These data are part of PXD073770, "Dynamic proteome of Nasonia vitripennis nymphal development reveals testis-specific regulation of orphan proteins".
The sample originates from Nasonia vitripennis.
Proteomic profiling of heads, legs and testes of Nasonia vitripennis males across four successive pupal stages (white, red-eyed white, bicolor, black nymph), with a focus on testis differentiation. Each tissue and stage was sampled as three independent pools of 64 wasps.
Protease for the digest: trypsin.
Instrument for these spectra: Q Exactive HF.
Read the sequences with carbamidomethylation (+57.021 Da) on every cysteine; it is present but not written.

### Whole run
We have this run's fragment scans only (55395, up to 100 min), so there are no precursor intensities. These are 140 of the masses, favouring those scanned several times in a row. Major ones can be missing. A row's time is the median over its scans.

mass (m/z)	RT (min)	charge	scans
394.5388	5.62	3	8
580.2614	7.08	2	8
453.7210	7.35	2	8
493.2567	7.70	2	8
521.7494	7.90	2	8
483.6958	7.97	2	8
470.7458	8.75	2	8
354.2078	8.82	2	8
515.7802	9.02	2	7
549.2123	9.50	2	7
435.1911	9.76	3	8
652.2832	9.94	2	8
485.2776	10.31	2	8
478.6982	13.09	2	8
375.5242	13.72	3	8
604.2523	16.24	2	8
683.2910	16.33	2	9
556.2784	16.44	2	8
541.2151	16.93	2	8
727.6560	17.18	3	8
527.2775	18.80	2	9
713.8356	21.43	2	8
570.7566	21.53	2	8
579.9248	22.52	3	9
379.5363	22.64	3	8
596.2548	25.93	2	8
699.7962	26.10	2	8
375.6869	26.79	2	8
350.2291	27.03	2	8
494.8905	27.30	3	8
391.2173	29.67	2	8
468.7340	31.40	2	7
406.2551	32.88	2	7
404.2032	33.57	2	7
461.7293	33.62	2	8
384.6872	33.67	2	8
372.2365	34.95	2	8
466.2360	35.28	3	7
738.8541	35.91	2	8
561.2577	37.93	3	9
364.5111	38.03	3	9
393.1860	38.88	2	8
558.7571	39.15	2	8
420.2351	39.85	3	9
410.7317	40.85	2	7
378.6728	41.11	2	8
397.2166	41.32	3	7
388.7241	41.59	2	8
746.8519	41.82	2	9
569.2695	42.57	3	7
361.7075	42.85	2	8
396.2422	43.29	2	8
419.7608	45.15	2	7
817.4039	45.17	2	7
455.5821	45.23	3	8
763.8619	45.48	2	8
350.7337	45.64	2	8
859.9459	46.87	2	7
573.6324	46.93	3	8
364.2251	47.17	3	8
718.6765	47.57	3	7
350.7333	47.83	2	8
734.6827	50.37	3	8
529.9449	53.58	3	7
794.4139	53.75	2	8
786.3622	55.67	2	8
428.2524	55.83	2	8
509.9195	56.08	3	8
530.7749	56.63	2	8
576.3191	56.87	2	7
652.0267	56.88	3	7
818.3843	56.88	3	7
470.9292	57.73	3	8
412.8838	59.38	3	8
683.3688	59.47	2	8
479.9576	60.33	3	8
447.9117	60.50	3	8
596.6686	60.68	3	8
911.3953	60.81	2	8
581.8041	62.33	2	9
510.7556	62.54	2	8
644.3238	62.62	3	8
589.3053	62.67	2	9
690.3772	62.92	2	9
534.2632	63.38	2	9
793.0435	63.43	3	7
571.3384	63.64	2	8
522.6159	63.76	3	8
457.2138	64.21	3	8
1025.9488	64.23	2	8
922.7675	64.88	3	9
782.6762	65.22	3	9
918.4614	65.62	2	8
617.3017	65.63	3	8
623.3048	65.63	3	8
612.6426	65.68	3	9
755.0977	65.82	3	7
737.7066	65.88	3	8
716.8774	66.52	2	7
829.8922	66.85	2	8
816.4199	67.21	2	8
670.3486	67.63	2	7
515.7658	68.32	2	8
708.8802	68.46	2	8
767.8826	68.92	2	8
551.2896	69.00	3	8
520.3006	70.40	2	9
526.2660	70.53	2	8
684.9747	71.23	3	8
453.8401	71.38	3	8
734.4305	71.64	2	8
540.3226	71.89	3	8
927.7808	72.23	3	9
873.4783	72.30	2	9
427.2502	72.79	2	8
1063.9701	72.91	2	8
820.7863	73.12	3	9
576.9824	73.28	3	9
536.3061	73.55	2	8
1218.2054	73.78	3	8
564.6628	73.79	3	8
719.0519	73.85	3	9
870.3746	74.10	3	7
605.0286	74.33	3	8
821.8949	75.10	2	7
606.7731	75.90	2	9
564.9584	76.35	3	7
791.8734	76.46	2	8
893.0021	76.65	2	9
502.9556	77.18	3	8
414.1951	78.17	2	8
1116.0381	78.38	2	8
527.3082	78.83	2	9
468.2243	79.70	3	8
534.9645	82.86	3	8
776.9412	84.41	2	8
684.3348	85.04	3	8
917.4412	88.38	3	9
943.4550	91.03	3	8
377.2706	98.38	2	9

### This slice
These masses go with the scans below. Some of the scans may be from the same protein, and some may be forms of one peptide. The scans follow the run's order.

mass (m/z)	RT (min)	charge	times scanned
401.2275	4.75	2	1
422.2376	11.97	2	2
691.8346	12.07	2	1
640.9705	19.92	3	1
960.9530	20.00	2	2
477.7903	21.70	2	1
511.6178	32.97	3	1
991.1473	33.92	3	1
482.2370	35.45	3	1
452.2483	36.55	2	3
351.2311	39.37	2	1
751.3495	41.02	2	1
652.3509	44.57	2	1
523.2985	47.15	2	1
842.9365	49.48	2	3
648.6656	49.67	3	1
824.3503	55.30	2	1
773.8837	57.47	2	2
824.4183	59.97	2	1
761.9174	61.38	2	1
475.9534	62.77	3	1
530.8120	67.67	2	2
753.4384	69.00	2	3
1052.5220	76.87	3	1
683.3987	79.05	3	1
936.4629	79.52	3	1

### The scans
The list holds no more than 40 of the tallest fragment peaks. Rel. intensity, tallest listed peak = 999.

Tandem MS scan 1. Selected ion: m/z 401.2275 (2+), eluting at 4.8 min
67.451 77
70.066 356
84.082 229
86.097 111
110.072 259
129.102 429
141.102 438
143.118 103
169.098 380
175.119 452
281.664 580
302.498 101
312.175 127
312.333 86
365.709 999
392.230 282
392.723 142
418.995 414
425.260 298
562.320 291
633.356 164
Annotation:
- 70.066: imm(P)
- 86.097: imm(L/I)
- 110.072: imm(H)
- 141.102: a2
- 169.098: b2
- 175.119: y1
- 281.664: y4^2
- 312.175: y2
- 365.709: y6^2
- 425.260: y3
- 562.320: y4
- 633.356: y5
Candidates, best first:
- APAHLHR [99%]

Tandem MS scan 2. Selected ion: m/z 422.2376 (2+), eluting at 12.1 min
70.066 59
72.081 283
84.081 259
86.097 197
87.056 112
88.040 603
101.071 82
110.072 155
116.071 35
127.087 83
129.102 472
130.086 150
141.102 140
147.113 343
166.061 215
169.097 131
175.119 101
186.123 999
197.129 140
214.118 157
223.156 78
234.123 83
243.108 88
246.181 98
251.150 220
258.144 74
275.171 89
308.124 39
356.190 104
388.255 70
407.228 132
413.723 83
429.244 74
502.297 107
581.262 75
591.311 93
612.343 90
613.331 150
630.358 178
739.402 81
Annotation:
- 72.081: imm(V)
- 84.081: imm(K-NH3)
- 86.097: imm(L/I)
- 87.056: a1
- 101.071: imm(Q)
- 129.102: y1-H2O
- 130.086: y1-NH3
- 147.113: y1
- 186.123: a2
- 214.118: b2
- 243.108: internal QN
- 258.144: y2-NH3
- 275.171: y2
- 356.190: internal QNL
- 388.255: y3
- 413.723: prec-NH3^2
- 502.297: y4
- 613.331: y5-NH3
- 630.358: y5
Candidates, best first:
- NVQNLQK [99%]

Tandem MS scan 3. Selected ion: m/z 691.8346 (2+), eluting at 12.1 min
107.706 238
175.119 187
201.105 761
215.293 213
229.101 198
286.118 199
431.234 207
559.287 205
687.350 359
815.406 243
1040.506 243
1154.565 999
Annotation:
- 175.119: y1
- 201.105: a2
- 229.101: b2
- 286.118: b3
- 431.234: y3
- 559.287: y4
- 687.350: y5
- 815.406: y6
- 1040.506: y8
- 1154.565: y10
Candidates, best first:
- PMGGPQQQQQQR [99%]

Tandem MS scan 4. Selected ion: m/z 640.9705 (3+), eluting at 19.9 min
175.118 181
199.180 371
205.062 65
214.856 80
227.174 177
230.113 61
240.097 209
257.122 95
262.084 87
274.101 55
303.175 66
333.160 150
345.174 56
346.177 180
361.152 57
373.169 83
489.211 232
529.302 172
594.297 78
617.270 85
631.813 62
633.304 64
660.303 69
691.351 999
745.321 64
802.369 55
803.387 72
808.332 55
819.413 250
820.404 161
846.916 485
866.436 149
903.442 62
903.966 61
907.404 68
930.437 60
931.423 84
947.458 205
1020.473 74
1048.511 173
Annotation:
- 175.118: y1
- 205.062: b2
- 230.113: internal QT
- 257.122: internal QQ
- 262.084: b3
- 303.175: y2
- 333.160: a4
- 346.177: y5^2
- 361.152: b4
- 489.211: b5
- 594.297: y4
- 617.270: b6
- 691.351: y5
- 745.321: b7
- 802.369: y6-NH3
- 819.413: y6
- 930.437: y7-NH3
- 947.458: y7
- 1048.511: y8
Candidates, best first:
- M[Oxidation]GGVQQQQTQQPYQQR [99%]

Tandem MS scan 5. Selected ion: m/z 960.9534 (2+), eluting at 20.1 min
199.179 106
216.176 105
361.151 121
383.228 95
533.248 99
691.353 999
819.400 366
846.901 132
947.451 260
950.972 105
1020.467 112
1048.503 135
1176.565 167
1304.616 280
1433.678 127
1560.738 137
The same neutral mass as scan 4, at another charge and at about the same time. Shared peaks include scan 4's b4, y5, y6, y7 and y8.
Annotation:
- 361.151: b4
- 691.353: y5
- 819.400: y6
- 947.451: y7
- 1048.503: y8
- 1176.565: y9
- 1304.616: y10
- 1560.738: y12
Candidates, best first:
- M[Oxidation]GGVQQQQTQQPYQQR [90%]

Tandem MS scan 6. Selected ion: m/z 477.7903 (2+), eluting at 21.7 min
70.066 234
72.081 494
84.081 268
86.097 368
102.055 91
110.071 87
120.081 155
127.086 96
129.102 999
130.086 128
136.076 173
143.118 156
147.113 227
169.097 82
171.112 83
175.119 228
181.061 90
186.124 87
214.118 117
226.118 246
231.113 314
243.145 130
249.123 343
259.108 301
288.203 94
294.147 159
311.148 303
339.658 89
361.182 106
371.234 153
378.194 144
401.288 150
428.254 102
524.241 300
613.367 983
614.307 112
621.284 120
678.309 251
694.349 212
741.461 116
Annotation:
- 70.066: imm(P)
- 72.081: imm(V)
- 84.081: imm(K-NH3)
- 86.097: imm(L/I)
- 175.119: y1
- 186.124: a2
- 214.118: b2
- 288.203: y2
- 371.234: y6^2
- 401.288: y3
- 428.254: y7^2
- 613.367: y5
- 741.461: y6
Candidates, best first:
- VNKPDIIR [99%]

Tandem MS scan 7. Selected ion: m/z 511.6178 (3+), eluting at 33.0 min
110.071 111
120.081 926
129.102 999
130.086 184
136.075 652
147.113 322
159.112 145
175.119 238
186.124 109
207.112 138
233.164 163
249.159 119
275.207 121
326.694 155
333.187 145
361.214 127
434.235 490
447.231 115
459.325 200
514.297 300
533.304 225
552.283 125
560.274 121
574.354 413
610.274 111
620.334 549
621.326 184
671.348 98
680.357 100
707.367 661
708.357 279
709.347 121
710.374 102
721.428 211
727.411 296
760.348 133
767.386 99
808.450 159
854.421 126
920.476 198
Annotation:
- 175.119: y1
- 333.187: y3
- 434.235: y4
- 514.297: b5
- 533.304: y5
- 620.334: y6
- 671.348: b14-NH3^2
- 707.367: y7
- 727.411: b7
- 920.476: y9
Candidates, best first:
- TKGNIVNVSSVTGTR [99%]
Another precursor seems to contribute: KM[Oxidation]LYSSSFDALKK, 3+, precursor 511.93. Ions: y1 147.113, y2 275.207, y4 459.325, b4 552.283, y5 574.354, y6 721.428, y7 808.450

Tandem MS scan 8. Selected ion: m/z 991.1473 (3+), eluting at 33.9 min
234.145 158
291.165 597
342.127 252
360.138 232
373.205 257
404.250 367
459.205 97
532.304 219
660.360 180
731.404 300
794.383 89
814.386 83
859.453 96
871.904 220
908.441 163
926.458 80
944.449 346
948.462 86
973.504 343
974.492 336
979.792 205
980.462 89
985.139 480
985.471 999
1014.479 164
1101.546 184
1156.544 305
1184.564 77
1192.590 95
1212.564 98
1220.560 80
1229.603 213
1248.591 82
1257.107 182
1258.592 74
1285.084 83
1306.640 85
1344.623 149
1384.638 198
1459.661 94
Annotation:
- 234.145: y2
- 291.165: y3
- 342.127: b3-H2O
- 360.138: b3
- 404.250: y4
- 459.205: b4
- 532.304: y5
- 660.360: y6
- 731.404: y7
- 794.383: y14^2
- 814.386: b14^2
- 859.453: y8
- 871.904: b15^2
- 908.441: y16^2
- 926.458: b8-H2O
- 944.449: b8
- 973.504: y9
- 985.139: prec-H2O^3
- 985.471: prec-NH3^3
- 1014.479: y18^2
- 1101.546: y10
- 1156.544: b10
- 1192.590: y21^2
- 1220.560: b21^2
- 1229.603: y11
- 1248.591: y22-NH3^2
- 1257.107: y22^2
- 1306.640: y23^2
- 1344.623: y12
- 1384.638: b12
- 1459.661: y13
Candidates, best first:
- ETEVETVRPDVEKDDQQNQAQQLGSK [99%]

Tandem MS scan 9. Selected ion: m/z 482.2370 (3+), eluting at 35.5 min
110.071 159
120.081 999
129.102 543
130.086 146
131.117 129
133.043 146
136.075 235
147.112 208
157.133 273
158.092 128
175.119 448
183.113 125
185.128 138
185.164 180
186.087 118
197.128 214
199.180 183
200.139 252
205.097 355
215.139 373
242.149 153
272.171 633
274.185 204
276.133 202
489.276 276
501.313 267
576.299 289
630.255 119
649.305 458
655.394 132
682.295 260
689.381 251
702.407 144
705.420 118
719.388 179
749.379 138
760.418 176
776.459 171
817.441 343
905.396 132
Annotation:
- 110.071: imm(H)
- 120.081: imm(F)
- 129.102: y1-H2O
- 130.086: y1-NH3
- 133.043: imm(C(cam))
- 147.112: y1
- 200.139: y2-H2O
- 242.149: b2
- 630.255: y5
- 905.396: y7
Candidates, best first:
- IQALNFQDCHAK [90%]

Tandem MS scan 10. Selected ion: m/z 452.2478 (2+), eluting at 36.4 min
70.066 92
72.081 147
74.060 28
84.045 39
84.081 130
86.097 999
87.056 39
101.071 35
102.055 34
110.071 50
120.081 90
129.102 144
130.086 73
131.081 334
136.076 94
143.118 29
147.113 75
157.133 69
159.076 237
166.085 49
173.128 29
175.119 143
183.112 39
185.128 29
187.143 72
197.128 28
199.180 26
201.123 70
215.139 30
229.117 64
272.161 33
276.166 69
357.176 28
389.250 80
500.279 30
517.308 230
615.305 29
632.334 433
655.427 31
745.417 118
Annotation:
- 74.060: imm(T)
- 84.045: imm(Q-NH3)
- 86.097: imm(L/I)
- 101.071: imm(Q)
- 131.081: a2
- 157.133: internal AI-CO
- 159.076: b2
- 175.119: y1
- 185.128: internal AI
- 187.143: internal LT-CO
- 197.128: internal LT-H2O
- 201.123: internal ID-CO
- 215.139: internal LT
- 229.117: internal ID
- 272.161: b3
- 276.166: y2
- 357.176: internal IDQ
- 389.250: y3
- 500.279: y4-NH3
- 517.308: y4
- 615.305: y5-NH3
- 632.334: y5
- 745.417: y6
Candidates, best first:
- SAIDQLTR [99%]

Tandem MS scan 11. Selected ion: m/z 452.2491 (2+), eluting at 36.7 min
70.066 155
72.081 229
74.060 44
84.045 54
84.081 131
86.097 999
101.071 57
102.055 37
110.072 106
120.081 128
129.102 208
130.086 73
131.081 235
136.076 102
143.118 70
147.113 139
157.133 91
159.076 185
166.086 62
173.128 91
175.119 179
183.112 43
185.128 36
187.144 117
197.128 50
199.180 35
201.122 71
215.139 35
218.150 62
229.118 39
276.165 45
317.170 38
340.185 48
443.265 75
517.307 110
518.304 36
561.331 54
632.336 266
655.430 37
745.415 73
The same precursor as scan 10 and at about the same time. The peaks in common include that scan's b2, y1, y2, y4, y5 and y6.
Annotation:
- 74.060: imm(T)
- 84.045: imm(Q-NH3)
- 86.097: imm(L/I)
- 101.071: imm(Q)
- 131.081: a2
- 157.133: internal AI-CO
- 159.076: b2
- 175.119: y1
- 185.128: internal AI
- 187.144: internal LT-CO
- 197.128: internal LT-H2O
- 201.122: internal ID-CO
- 215.139: internal LT
- 229.118: internal ID
- 276.165: y2
- 517.307: y4
- 632.336: y5
- 745.415: y6
Candidates, best first:
- SAIDQLTR [99%]

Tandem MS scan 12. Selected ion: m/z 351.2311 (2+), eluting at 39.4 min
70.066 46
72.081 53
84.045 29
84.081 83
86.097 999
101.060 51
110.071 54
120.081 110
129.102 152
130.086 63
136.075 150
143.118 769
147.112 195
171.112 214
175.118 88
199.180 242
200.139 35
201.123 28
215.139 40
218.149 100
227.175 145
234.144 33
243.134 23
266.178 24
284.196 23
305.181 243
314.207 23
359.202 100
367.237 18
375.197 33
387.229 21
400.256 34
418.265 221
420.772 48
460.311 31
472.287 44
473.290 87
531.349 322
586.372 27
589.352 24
Annotation:
- 84.081: imm(K-NH3)
- 86.097: imm(L/I)
- 129.102: y1-H2O
- 130.086: y1-NH3
- 143.118: a2
- 147.112: y1
- 171.112: b2
- 199.180: internal LL-CO
- 200.139: y2-H2O
- 201.123: y2-NH3
- 218.149: y2
- 227.175: internal LL
- 266.178: y5^2
- 284.196: b3
- 305.181: y3
- 314.207: y6-NH3^2
- 400.256: y4-H2O
- 418.265: y4
- 531.349: y5
Candidates, best first:
- GLLLSAK [85%]

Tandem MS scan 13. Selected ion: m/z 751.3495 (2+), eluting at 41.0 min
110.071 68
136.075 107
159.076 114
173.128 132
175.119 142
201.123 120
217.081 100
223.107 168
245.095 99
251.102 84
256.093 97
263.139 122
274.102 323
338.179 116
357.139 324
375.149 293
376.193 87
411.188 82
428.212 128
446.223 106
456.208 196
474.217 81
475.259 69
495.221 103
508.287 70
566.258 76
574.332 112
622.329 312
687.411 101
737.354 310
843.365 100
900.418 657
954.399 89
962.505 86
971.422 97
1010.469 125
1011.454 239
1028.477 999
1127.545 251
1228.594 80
Annotation:
- 136.075: imm(Y)
- 159.076: b2
- 173.128: internal TV-CO
- 175.119: y1
- 201.123: internal TV
- 217.081: internal DT
- 256.093: b3-H2O
- 274.102: b3
- 338.179: y2
- 357.139: b4-H2O
- 375.149: b4
- 446.223: a5
- 456.208: b5-H2O
- 474.217: b5
- 508.287: y4
- 622.329: y5
- 737.354: y6
- 900.418: y7
- 1010.469: y8-H2O
- 1011.454: y8-NH3
- 1028.477: y8
- 1127.545: y9
- 1228.594: y10
Candidates, best first:
- TGDTVQYDNGIYR [99%]

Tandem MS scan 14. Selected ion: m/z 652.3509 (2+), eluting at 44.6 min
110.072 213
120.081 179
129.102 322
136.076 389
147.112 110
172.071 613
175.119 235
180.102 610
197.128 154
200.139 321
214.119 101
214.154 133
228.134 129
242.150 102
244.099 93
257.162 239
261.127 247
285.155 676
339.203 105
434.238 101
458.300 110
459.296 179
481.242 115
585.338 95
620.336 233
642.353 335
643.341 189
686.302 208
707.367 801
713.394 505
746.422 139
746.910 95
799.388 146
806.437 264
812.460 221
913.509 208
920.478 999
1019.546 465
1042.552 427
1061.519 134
Against scan 7, the neutral mass is about 229.14 Da lighter. Recurring here: scan 7's y1, y4, y6, y7 and y9. Moved by the same mass: that scan's b5 to 285.155 (b3 here).
Annotation:
- 172.071: b2
- 175.119: y1
- 200.139: internal NI-CO
- 214.119: internal VN
- 228.134: internal NI
- 257.162: a3
- 285.155: b3
- 434.238: y4
- 481.242: b5-NH3
- 620.336: y6
- 643.341: prec-H2O^2
- 707.367: y7
- 806.437: y8
- 920.478: y9
- 1019.546: y10
Candidates, best first:
- GNIVNVSSVTGTR [99%]
Another precursor seems to contribute: LM[Oxidation]ETVAGPLAER, 2+, precursor 651.84. Ions: b2 261.127, y5 585.338, y6 642.353, y7 713.394, y8 812.460, y9 913.509, y10 1042.552

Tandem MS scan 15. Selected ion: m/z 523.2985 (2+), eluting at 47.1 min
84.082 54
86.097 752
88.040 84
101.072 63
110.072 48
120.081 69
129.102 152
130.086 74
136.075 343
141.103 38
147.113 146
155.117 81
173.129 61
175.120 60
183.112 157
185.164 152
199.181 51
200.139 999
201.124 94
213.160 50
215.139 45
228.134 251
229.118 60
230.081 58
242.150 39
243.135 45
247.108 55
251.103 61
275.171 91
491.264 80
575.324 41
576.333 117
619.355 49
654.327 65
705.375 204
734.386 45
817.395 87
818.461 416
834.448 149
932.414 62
Annotation:
- 84.082: imm(K-NH3)
- 86.097: imm(L/I)
- 101.072: imm(Q)
- 129.102: y1-H2O
- 130.086: y1-NH3
- 147.113: y1
- 200.139: a2
- 215.139: internal TL
- 228.134: b2
- 242.150: internal LQ
- 243.135: internal LE
- 275.171: y2
- 576.333: y5
- 705.375: y6
- 818.461: y7
Candidates, best first:
- NILESTLQK [99%]

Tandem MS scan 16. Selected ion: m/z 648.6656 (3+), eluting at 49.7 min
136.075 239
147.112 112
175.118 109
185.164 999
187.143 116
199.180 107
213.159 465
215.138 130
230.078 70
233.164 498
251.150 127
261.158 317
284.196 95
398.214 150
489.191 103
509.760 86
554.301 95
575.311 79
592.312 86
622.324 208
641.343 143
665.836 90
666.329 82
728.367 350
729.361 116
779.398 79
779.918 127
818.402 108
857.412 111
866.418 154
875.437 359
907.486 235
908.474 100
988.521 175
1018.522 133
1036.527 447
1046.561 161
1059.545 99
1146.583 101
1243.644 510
Annotation:
- 147.112: y1
- 185.164: a2
- 213.159: b2
- 230.078: internal DN
- 261.158: y2
- 284.196: b3
- 398.214: y3
- 554.301: y5
- 622.324: y12^2
- 641.343: y6
- 665.836: y13^2
- 728.367: y7
- 857.412: y8-H2O
- 866.418: y17^2
- 875.437: y8
- 988.521: y9
- 1059.545: y10
- 1146.583: y11
- 1243.644: y12
Candidates, best first:
- VIATDNSPSALFSSGVHNK [99%]

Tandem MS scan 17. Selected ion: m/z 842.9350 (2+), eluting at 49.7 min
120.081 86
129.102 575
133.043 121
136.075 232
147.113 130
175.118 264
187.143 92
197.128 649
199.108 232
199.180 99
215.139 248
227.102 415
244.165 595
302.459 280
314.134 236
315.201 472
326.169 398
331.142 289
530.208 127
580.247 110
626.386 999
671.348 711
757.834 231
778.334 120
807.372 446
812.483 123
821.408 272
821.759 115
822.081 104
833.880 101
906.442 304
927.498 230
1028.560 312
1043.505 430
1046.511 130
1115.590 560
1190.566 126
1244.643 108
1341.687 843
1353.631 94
Annotation:
- 129.102: y1-H2O
- 147.113: y1
- 187.143: a2
- 197.128: b2-H2O
- 199.108: internal PT
- 215.139: b2
- 227.102: internal EP
- 244.165: y2
- 314.134: internal PES
- 315.201: y3
- 326.169: b3-H2O
- 530.208: internal PESTD
- 626.386: y6
- 671.348: y13^2
- 812.483: y8
- 1028.560: y10
- 1115.590: y11
- 1244.643: y12
- 1341.687: y13
Candidates, best first:
- LTEPESTDSVPTIAPK [99%]

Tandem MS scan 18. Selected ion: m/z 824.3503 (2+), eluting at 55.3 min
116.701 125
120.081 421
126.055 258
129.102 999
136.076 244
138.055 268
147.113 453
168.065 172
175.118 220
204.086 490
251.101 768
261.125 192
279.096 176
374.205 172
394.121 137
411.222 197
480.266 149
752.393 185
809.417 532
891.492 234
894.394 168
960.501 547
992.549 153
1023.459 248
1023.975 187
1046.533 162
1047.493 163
Annotation:
- 120.081: imm(F)
- 129.102: y1-H2O
- 136.076: imm(Y)
- 147.113: y1
- 251.101: a2
- 279.096: b2
- 394.121: b3
- 411.222: y3
- 752.393: y6
- 809.417: y7
Candidates, best first:
- DYDSDENGPPFTYK [80%]

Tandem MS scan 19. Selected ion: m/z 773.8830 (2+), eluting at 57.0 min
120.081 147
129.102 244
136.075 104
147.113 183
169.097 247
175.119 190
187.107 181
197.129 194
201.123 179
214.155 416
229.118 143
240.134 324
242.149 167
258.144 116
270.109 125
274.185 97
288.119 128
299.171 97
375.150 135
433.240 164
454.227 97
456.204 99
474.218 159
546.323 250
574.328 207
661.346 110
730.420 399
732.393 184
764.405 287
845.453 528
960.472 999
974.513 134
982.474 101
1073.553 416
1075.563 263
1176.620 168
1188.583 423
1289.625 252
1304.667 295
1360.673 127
Annotation:
- 169.097: b2-H2O
- 175.119: y1
- 187.107: b2
- 201.123: internal DI-CO
- 229.118: internal DI
- 240.134: b3-H2O
- 258.144: b3
- 270.109: internal ATD-H2O
- 274.185: y2
- 288.119: internal ATD
- 375.150: internal SATD
- 456.204: b5-H2O
- 474.218: b5
- 574.328: y5
- 730.420: y7
- 845.453: y8
- 960.472: y9
- 1073.553: y10
- 1188.583: y11
- 1289.625: y12
- 1360.673: y13
Candidates, best first:
- VSATDIDDGVNSVVR [90%]

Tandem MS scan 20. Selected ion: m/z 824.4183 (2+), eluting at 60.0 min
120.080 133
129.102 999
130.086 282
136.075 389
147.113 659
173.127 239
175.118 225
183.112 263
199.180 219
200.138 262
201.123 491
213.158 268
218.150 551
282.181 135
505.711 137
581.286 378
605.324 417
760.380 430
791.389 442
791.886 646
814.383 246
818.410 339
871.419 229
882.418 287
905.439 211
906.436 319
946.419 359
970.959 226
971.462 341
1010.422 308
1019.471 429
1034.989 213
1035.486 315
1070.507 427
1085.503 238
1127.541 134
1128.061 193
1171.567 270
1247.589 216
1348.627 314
Annotation:
- 120.080: imm(F)
- 129.102: y1-H2O
- 130.086: y1-NH3
- 147.113: y1
- 173.127: a2
- 183.112: b2-H2O
- 201.123: b2
- 282.181: b3-H2O
- 605.324: y5
- 905.439: y8
- 1019.471: y9
- 1247.589: y11
- 1348.627: y12
Candidates, best first:
- VTVTDINDNAPVFDK [99%]

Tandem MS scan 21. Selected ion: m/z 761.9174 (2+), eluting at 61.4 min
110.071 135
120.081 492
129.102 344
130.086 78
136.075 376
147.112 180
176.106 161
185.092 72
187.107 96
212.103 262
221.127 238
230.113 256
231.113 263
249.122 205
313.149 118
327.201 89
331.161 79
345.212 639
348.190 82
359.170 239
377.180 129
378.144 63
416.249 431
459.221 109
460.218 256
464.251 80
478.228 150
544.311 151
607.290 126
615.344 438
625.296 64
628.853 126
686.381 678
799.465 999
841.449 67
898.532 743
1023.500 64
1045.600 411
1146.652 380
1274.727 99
Annotation:
- 120.081: imm(F)
- 129.102: y1-H2O
- 130.086: y1-NH3
- 147.112: y1
- 212.103: internal TQ-H2O
- 221.127: a2
- 230.113: internal TQ
- 231.113: b2-H2O
- 249.122: b2
- 313.149: internal TQT-H2O
- 327.201: y3-H2O
- 331.161: internal TQT
- 345.212: y3
- 348.190: internal TFV
- 359.170: b3-H2O
- 377.180: b3
- 416.249: y4
- 460.218: b4-H2O
- 478.228: b4
- 544.311: y5
- 607.290: b5-H2O
- 615.344: y6
- 625.296: b5
- 628.853: y12-H2O^2
- 686.381: y7
- 799.465: y8
- 898.532: y9
- 1045.600: y10
- 1146.652: y11
Candidates, best first:
- FTQTFVLAAQAPTK [99%]

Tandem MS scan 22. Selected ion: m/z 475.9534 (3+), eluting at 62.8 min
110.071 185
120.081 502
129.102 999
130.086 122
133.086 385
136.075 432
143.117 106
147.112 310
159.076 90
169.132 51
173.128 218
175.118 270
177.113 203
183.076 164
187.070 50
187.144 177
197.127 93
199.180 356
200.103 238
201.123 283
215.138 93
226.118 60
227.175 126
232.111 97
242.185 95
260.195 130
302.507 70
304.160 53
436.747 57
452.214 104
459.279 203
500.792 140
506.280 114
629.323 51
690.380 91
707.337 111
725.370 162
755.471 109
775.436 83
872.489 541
Annotation:
- 129.102: y1-H2O
- 130.086: y1-NH3
- 147.112: y1
- 183.076: b2-NH3
- 200.103: b2
- 242.185: y2-H2O
- 260.195: y2
- 436.747: y7^2
- 500.792: y8^2
- 775.436: y6
- 872.489: y7
Candidates, best first:
- AQLLKPELLCLK [99%]

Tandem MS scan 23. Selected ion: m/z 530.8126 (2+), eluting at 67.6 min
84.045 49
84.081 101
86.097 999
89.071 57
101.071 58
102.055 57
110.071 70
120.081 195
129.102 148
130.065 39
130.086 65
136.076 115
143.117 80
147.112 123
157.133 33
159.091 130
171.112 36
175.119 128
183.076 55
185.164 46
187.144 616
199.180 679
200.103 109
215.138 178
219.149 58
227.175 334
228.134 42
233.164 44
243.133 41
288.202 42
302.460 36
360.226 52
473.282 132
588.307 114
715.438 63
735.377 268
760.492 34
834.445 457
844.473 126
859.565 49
Annotation:
- 86.097: imm(L/I)
- 120.081: imm(F)
- 175.119: y1
- 199.180: a2
- 227.175: b2
- 288.202: y2
- 360.226: internal IVF
- 473.282: y4
- 588.307: y5
- 735.377: y6
- 834.445: y7
Candidates, best first:
- LIVFDNALR [99%]

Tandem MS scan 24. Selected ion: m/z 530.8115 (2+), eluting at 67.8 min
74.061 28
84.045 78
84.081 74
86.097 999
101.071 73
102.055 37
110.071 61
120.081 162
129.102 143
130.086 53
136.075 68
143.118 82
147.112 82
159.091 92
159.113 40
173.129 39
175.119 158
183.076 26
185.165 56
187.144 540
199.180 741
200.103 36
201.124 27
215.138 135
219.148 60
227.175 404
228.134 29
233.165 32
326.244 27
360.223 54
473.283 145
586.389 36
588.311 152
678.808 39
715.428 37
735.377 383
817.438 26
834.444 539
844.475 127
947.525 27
The same precursor as scan 23 and at about the same time. The peaks in common include scan 23's b2, y1, y4, y5, y6 and y7.
Annotation:
- 86.097: imm(L/I)
- 120.081: imm(F)
- 175.119: y1
- 199.180: a2
- 227.175: b2
- 326.244: b3
- 473.283: y4
- 588.311: y5
- 735.377: y6
- 834.444: y7
- 947.525: y8
Candidates, best first:
- LIVFDNALR [99%]

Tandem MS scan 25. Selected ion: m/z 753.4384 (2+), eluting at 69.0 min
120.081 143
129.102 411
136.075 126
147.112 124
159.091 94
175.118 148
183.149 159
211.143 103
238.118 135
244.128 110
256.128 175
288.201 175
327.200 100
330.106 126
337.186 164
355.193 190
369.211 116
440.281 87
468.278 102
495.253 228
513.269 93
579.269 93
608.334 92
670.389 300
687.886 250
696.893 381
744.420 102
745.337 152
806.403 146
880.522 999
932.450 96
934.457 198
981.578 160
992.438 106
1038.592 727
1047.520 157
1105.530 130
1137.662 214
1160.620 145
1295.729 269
Annotation:
- 175.118: y1
- 183.149: a2
- 211.143: b2
- 238.118: internal PGT-H2O
- 256.128: internal PGT
- 288.201: y2
- 369.211: b4
- 468.278: b5
- 513.269: internal PGTVGT
- 608.334: b7-H2O
- 670.389: y6
- 687.886: y14-H2O^2
- 696.893: y14^2
- 744.420: prec-H2O^2
- 880.522: y8
- 981.578: y9
- 1038.592: y10
- 1137.662: y11
- 1295.729: y13
Candidates, best first:
- IPGTVGTPLPGVEIR [99%]

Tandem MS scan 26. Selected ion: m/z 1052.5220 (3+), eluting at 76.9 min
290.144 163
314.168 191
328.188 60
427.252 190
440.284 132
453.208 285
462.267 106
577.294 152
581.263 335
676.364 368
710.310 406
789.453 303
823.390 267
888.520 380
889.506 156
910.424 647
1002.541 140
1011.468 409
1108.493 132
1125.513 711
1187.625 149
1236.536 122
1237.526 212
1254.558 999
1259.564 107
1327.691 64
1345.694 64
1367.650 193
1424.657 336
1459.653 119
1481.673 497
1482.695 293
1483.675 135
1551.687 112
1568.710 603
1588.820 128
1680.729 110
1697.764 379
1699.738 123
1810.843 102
Annotation:
- 290.144: y2
- 328.188: internal LDV
- 427.252: internal DVLV
- 453.208: y3
- 462.267: b4
- 577.294: b5
- 581.263: y4
- 676.364: b6
- 710.310: y5
- 789.453: b7
- 823.390: y6
- 888.520: b8
- 910.424: y7
- 1011.468: y8
- 1108.493: y9-NH3
- 1125.513: y9
- 1187.625: b11
- 1236.536: y10-H2O
- 1237.526: y10-NH3
- 1254.558: y10
- 1327.691: b13-H2O
- 1345.694: b13
- 1367.650: y11
- 1424.657: y12
- 1481.673: y13
- 1482.695: b28-NH3^2
- 1551.687: y14-NH3
- 1568.710: y14
- 1680.729: y15-NH3
- 1697.764: y15
- 1810.843: y16
Candidates, best first:
- YGKLDVLVNNAGTLESGGIENTSLEQYDR [99%]

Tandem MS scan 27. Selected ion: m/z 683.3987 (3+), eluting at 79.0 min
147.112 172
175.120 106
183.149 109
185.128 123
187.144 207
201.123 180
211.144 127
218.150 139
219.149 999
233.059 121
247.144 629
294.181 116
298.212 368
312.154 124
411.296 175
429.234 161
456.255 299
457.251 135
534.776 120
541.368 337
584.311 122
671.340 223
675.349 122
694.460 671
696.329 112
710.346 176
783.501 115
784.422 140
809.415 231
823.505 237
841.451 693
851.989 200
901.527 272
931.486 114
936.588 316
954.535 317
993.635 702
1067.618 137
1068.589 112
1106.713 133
Annotation:
- 147.112: y1
- 201.123: y2-NH3
- 218.150: y2
- 219.149: a2
- 247.144: b2
- 541.368: y5
- 783.501: y7
- 851.989: y15^2
- 901.527: y16^2
- 993.635: y9
- 1106.713: y10
Candidates, best first:
- VFVTTQEHLPIIEPLIAK [90%]
Another precursor seems to contribute: LAILLGLSQPPSR, 2+, precursor 682.92. Ions: y1 175.120, b2 185.128, b3 298.212, b4 411.296, y4 456.255, y5 584.311, y8 841.451, y9 954.535, y10 1067.618

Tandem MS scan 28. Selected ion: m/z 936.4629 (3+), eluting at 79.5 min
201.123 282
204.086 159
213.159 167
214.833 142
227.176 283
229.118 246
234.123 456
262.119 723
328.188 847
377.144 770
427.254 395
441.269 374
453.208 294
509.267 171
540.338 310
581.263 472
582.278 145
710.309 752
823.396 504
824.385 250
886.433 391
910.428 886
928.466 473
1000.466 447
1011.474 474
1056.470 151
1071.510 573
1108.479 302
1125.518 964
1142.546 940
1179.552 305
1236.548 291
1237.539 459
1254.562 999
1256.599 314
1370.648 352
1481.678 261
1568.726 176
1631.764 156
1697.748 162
Compared with scan 26, this peptide measures about 348.18 Da lighter. The peaks in common include scan 26's y6, y7, y8, y9, y10, y13, y14 and y15. Moved by the same mass: scan 26's b5 to 229.118 (b2 here), b6 to 328.188 (b3 here), b7 to 441.269 (b4 here), b8 to 540.338 (b5 here).
Annotation:
- 201.123: a2
- 213.159: internal VL
- 229.118: b2
- 328.188: b3
- 427.254: internal DVLV
- 441.269: b4
- 453.208: y3
- 540.338: b5
- 581.263: y4
- 710.309: y5
- 823.396: y6
- 910.428: y7
- 1011.474: y8
- 1108.479: y9-NH3
- 1125.518: y9
- 1236.548: y10-H2O
- 1237.539: y10-NH3
- 1254.562: y10
- 1481.678: y13
- 1568.726: y14
- 1697.748: y15
Candidates, best first:
- LDVLVNNAGTLESGGIENTSLEQYDR [99%]

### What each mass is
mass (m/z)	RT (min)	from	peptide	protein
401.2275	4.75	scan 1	APAHLHR	Rasputin (A0A7M7QVV0)
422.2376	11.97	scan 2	NVQNLQK	Ketoreductase domain-containing protein (A0A7M7LJY3)
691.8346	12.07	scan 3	PMGGPQQQQQQR	Rasputin (A0A7M7QVV0)
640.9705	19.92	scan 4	M[Oxidation]GGVQQQQTQQPYQQR	Rasputin (A0A7M7QVV0)
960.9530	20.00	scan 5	M[Oxidation]GGVQQQQTQQPYQQR	Rasputin (A0A7M7QVV0)
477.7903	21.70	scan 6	VNKPDIIR	Uncharacterized protein (A0A7M7QZR4)
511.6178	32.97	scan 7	TKGNIVNVSSVTGTR	Ketoreductase domain-containing protein (A0A7M7LJY3)
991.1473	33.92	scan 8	ETEVETVRPDVEKDDQQNQAQQLGSK	Rasputin (A0A7M7QVV0)
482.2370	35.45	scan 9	IQALNFQDCHAK	Rasputin (A0A7M7QVV0)
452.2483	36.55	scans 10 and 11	SAIDQLTR	Ketoreductase domain-containing protein (A0A7M7LJY3)
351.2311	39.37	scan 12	GLLLSAK	Uncharacterized protein (A0A7M7QZR4)
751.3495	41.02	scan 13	TGDTVQYDNGIYR	Uncharacterized protein (A0A7M7QZR4)
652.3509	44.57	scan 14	GNIVNVSSVTGTR	Ketoreductase domain-containing protein (A0A7M7LJY3)
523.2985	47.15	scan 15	NILESTLQK	Ketoreductase domain-containing protein (A0A7M7LJY3)
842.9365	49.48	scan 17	LTEPESTDSVPTIAPK	Uncharacterized protein (A0A7M7QZR4)
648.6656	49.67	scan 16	VIATDNSPSALFSSGVHNK	DE-cadherin (A0A7M7QH77)
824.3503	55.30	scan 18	DYDSDENGPPFTYK (uncertain)	DE-cadherin (A0A7M7QH77), if the peptide is right
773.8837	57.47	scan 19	VSATDIDDGVNSVVR	DE-cadherin (A0A7M7QH77)
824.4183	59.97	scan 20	VTVTDINDNAPVFDK	DE-cadherin (A0A7M7QH77)
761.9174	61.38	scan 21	FTQTFVLAAQAPTK	Rasputin (A0A7M7QVV0)
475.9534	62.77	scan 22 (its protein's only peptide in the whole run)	AQLLKPELLCLK	Transferrin-like domain-containing protein (A0A7M7G350) (rests on one peptide)
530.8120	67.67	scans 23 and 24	LIVFDNALR	Uncharacterized protein (A0A7M7QZR4)
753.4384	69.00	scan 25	IPGTVGTPLPGVEIR	Uncharacterized protein (A0A7M7QZR4)
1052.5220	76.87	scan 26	YGKLDVLVNNAGTLESGGIENTSLEQYDR	Ketoreductase domain-containing protein (A0A7M7LJY3)
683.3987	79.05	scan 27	VFVTTQEHLPIIEPLIAK	Uncharacterized protein (A0A7M7QZR4)
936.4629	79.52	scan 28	LDVLVNNAGTLESGGIENTSLEQYDR	Ketoreductase domain-containing protein (A0A7M7LJY3)

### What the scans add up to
- Scans 1, 3, 4, 5, 8, 9 and 21: 6 peptides of Rasputin (A0A7M7QVV0). These scans cover residues 27-33, 65-76, 108-121, 156-181, 408-423 and 567-578 of its 628 residues.
- Scans 2, 7, 10, 11, 14, 15, 26 and 28: 7 peptides of Ketoreductase domain-containing protein (A0A7M7LJY3). These scans cover residues 38-44, 69-106, 129-143 and 156-163 of its 253 residues.
- Scans 6, 12, 13, 17, 23, 24, 25 and 27: 7 peptides of Uncharacterized protein (100123908, A0A7M7QZR4). These scans cover residues 75-81, 146-163, 168-176, 399-429, 483-495 and 592-599 of its 642 residues.
- Scans 16, 19 and 20: 3 peptides of DE-cadherin (A0A7M7QH77). These scans cover residues 172-186, 214-228 and 485-503 of its 1512 residues. Scan 18 may belong here too.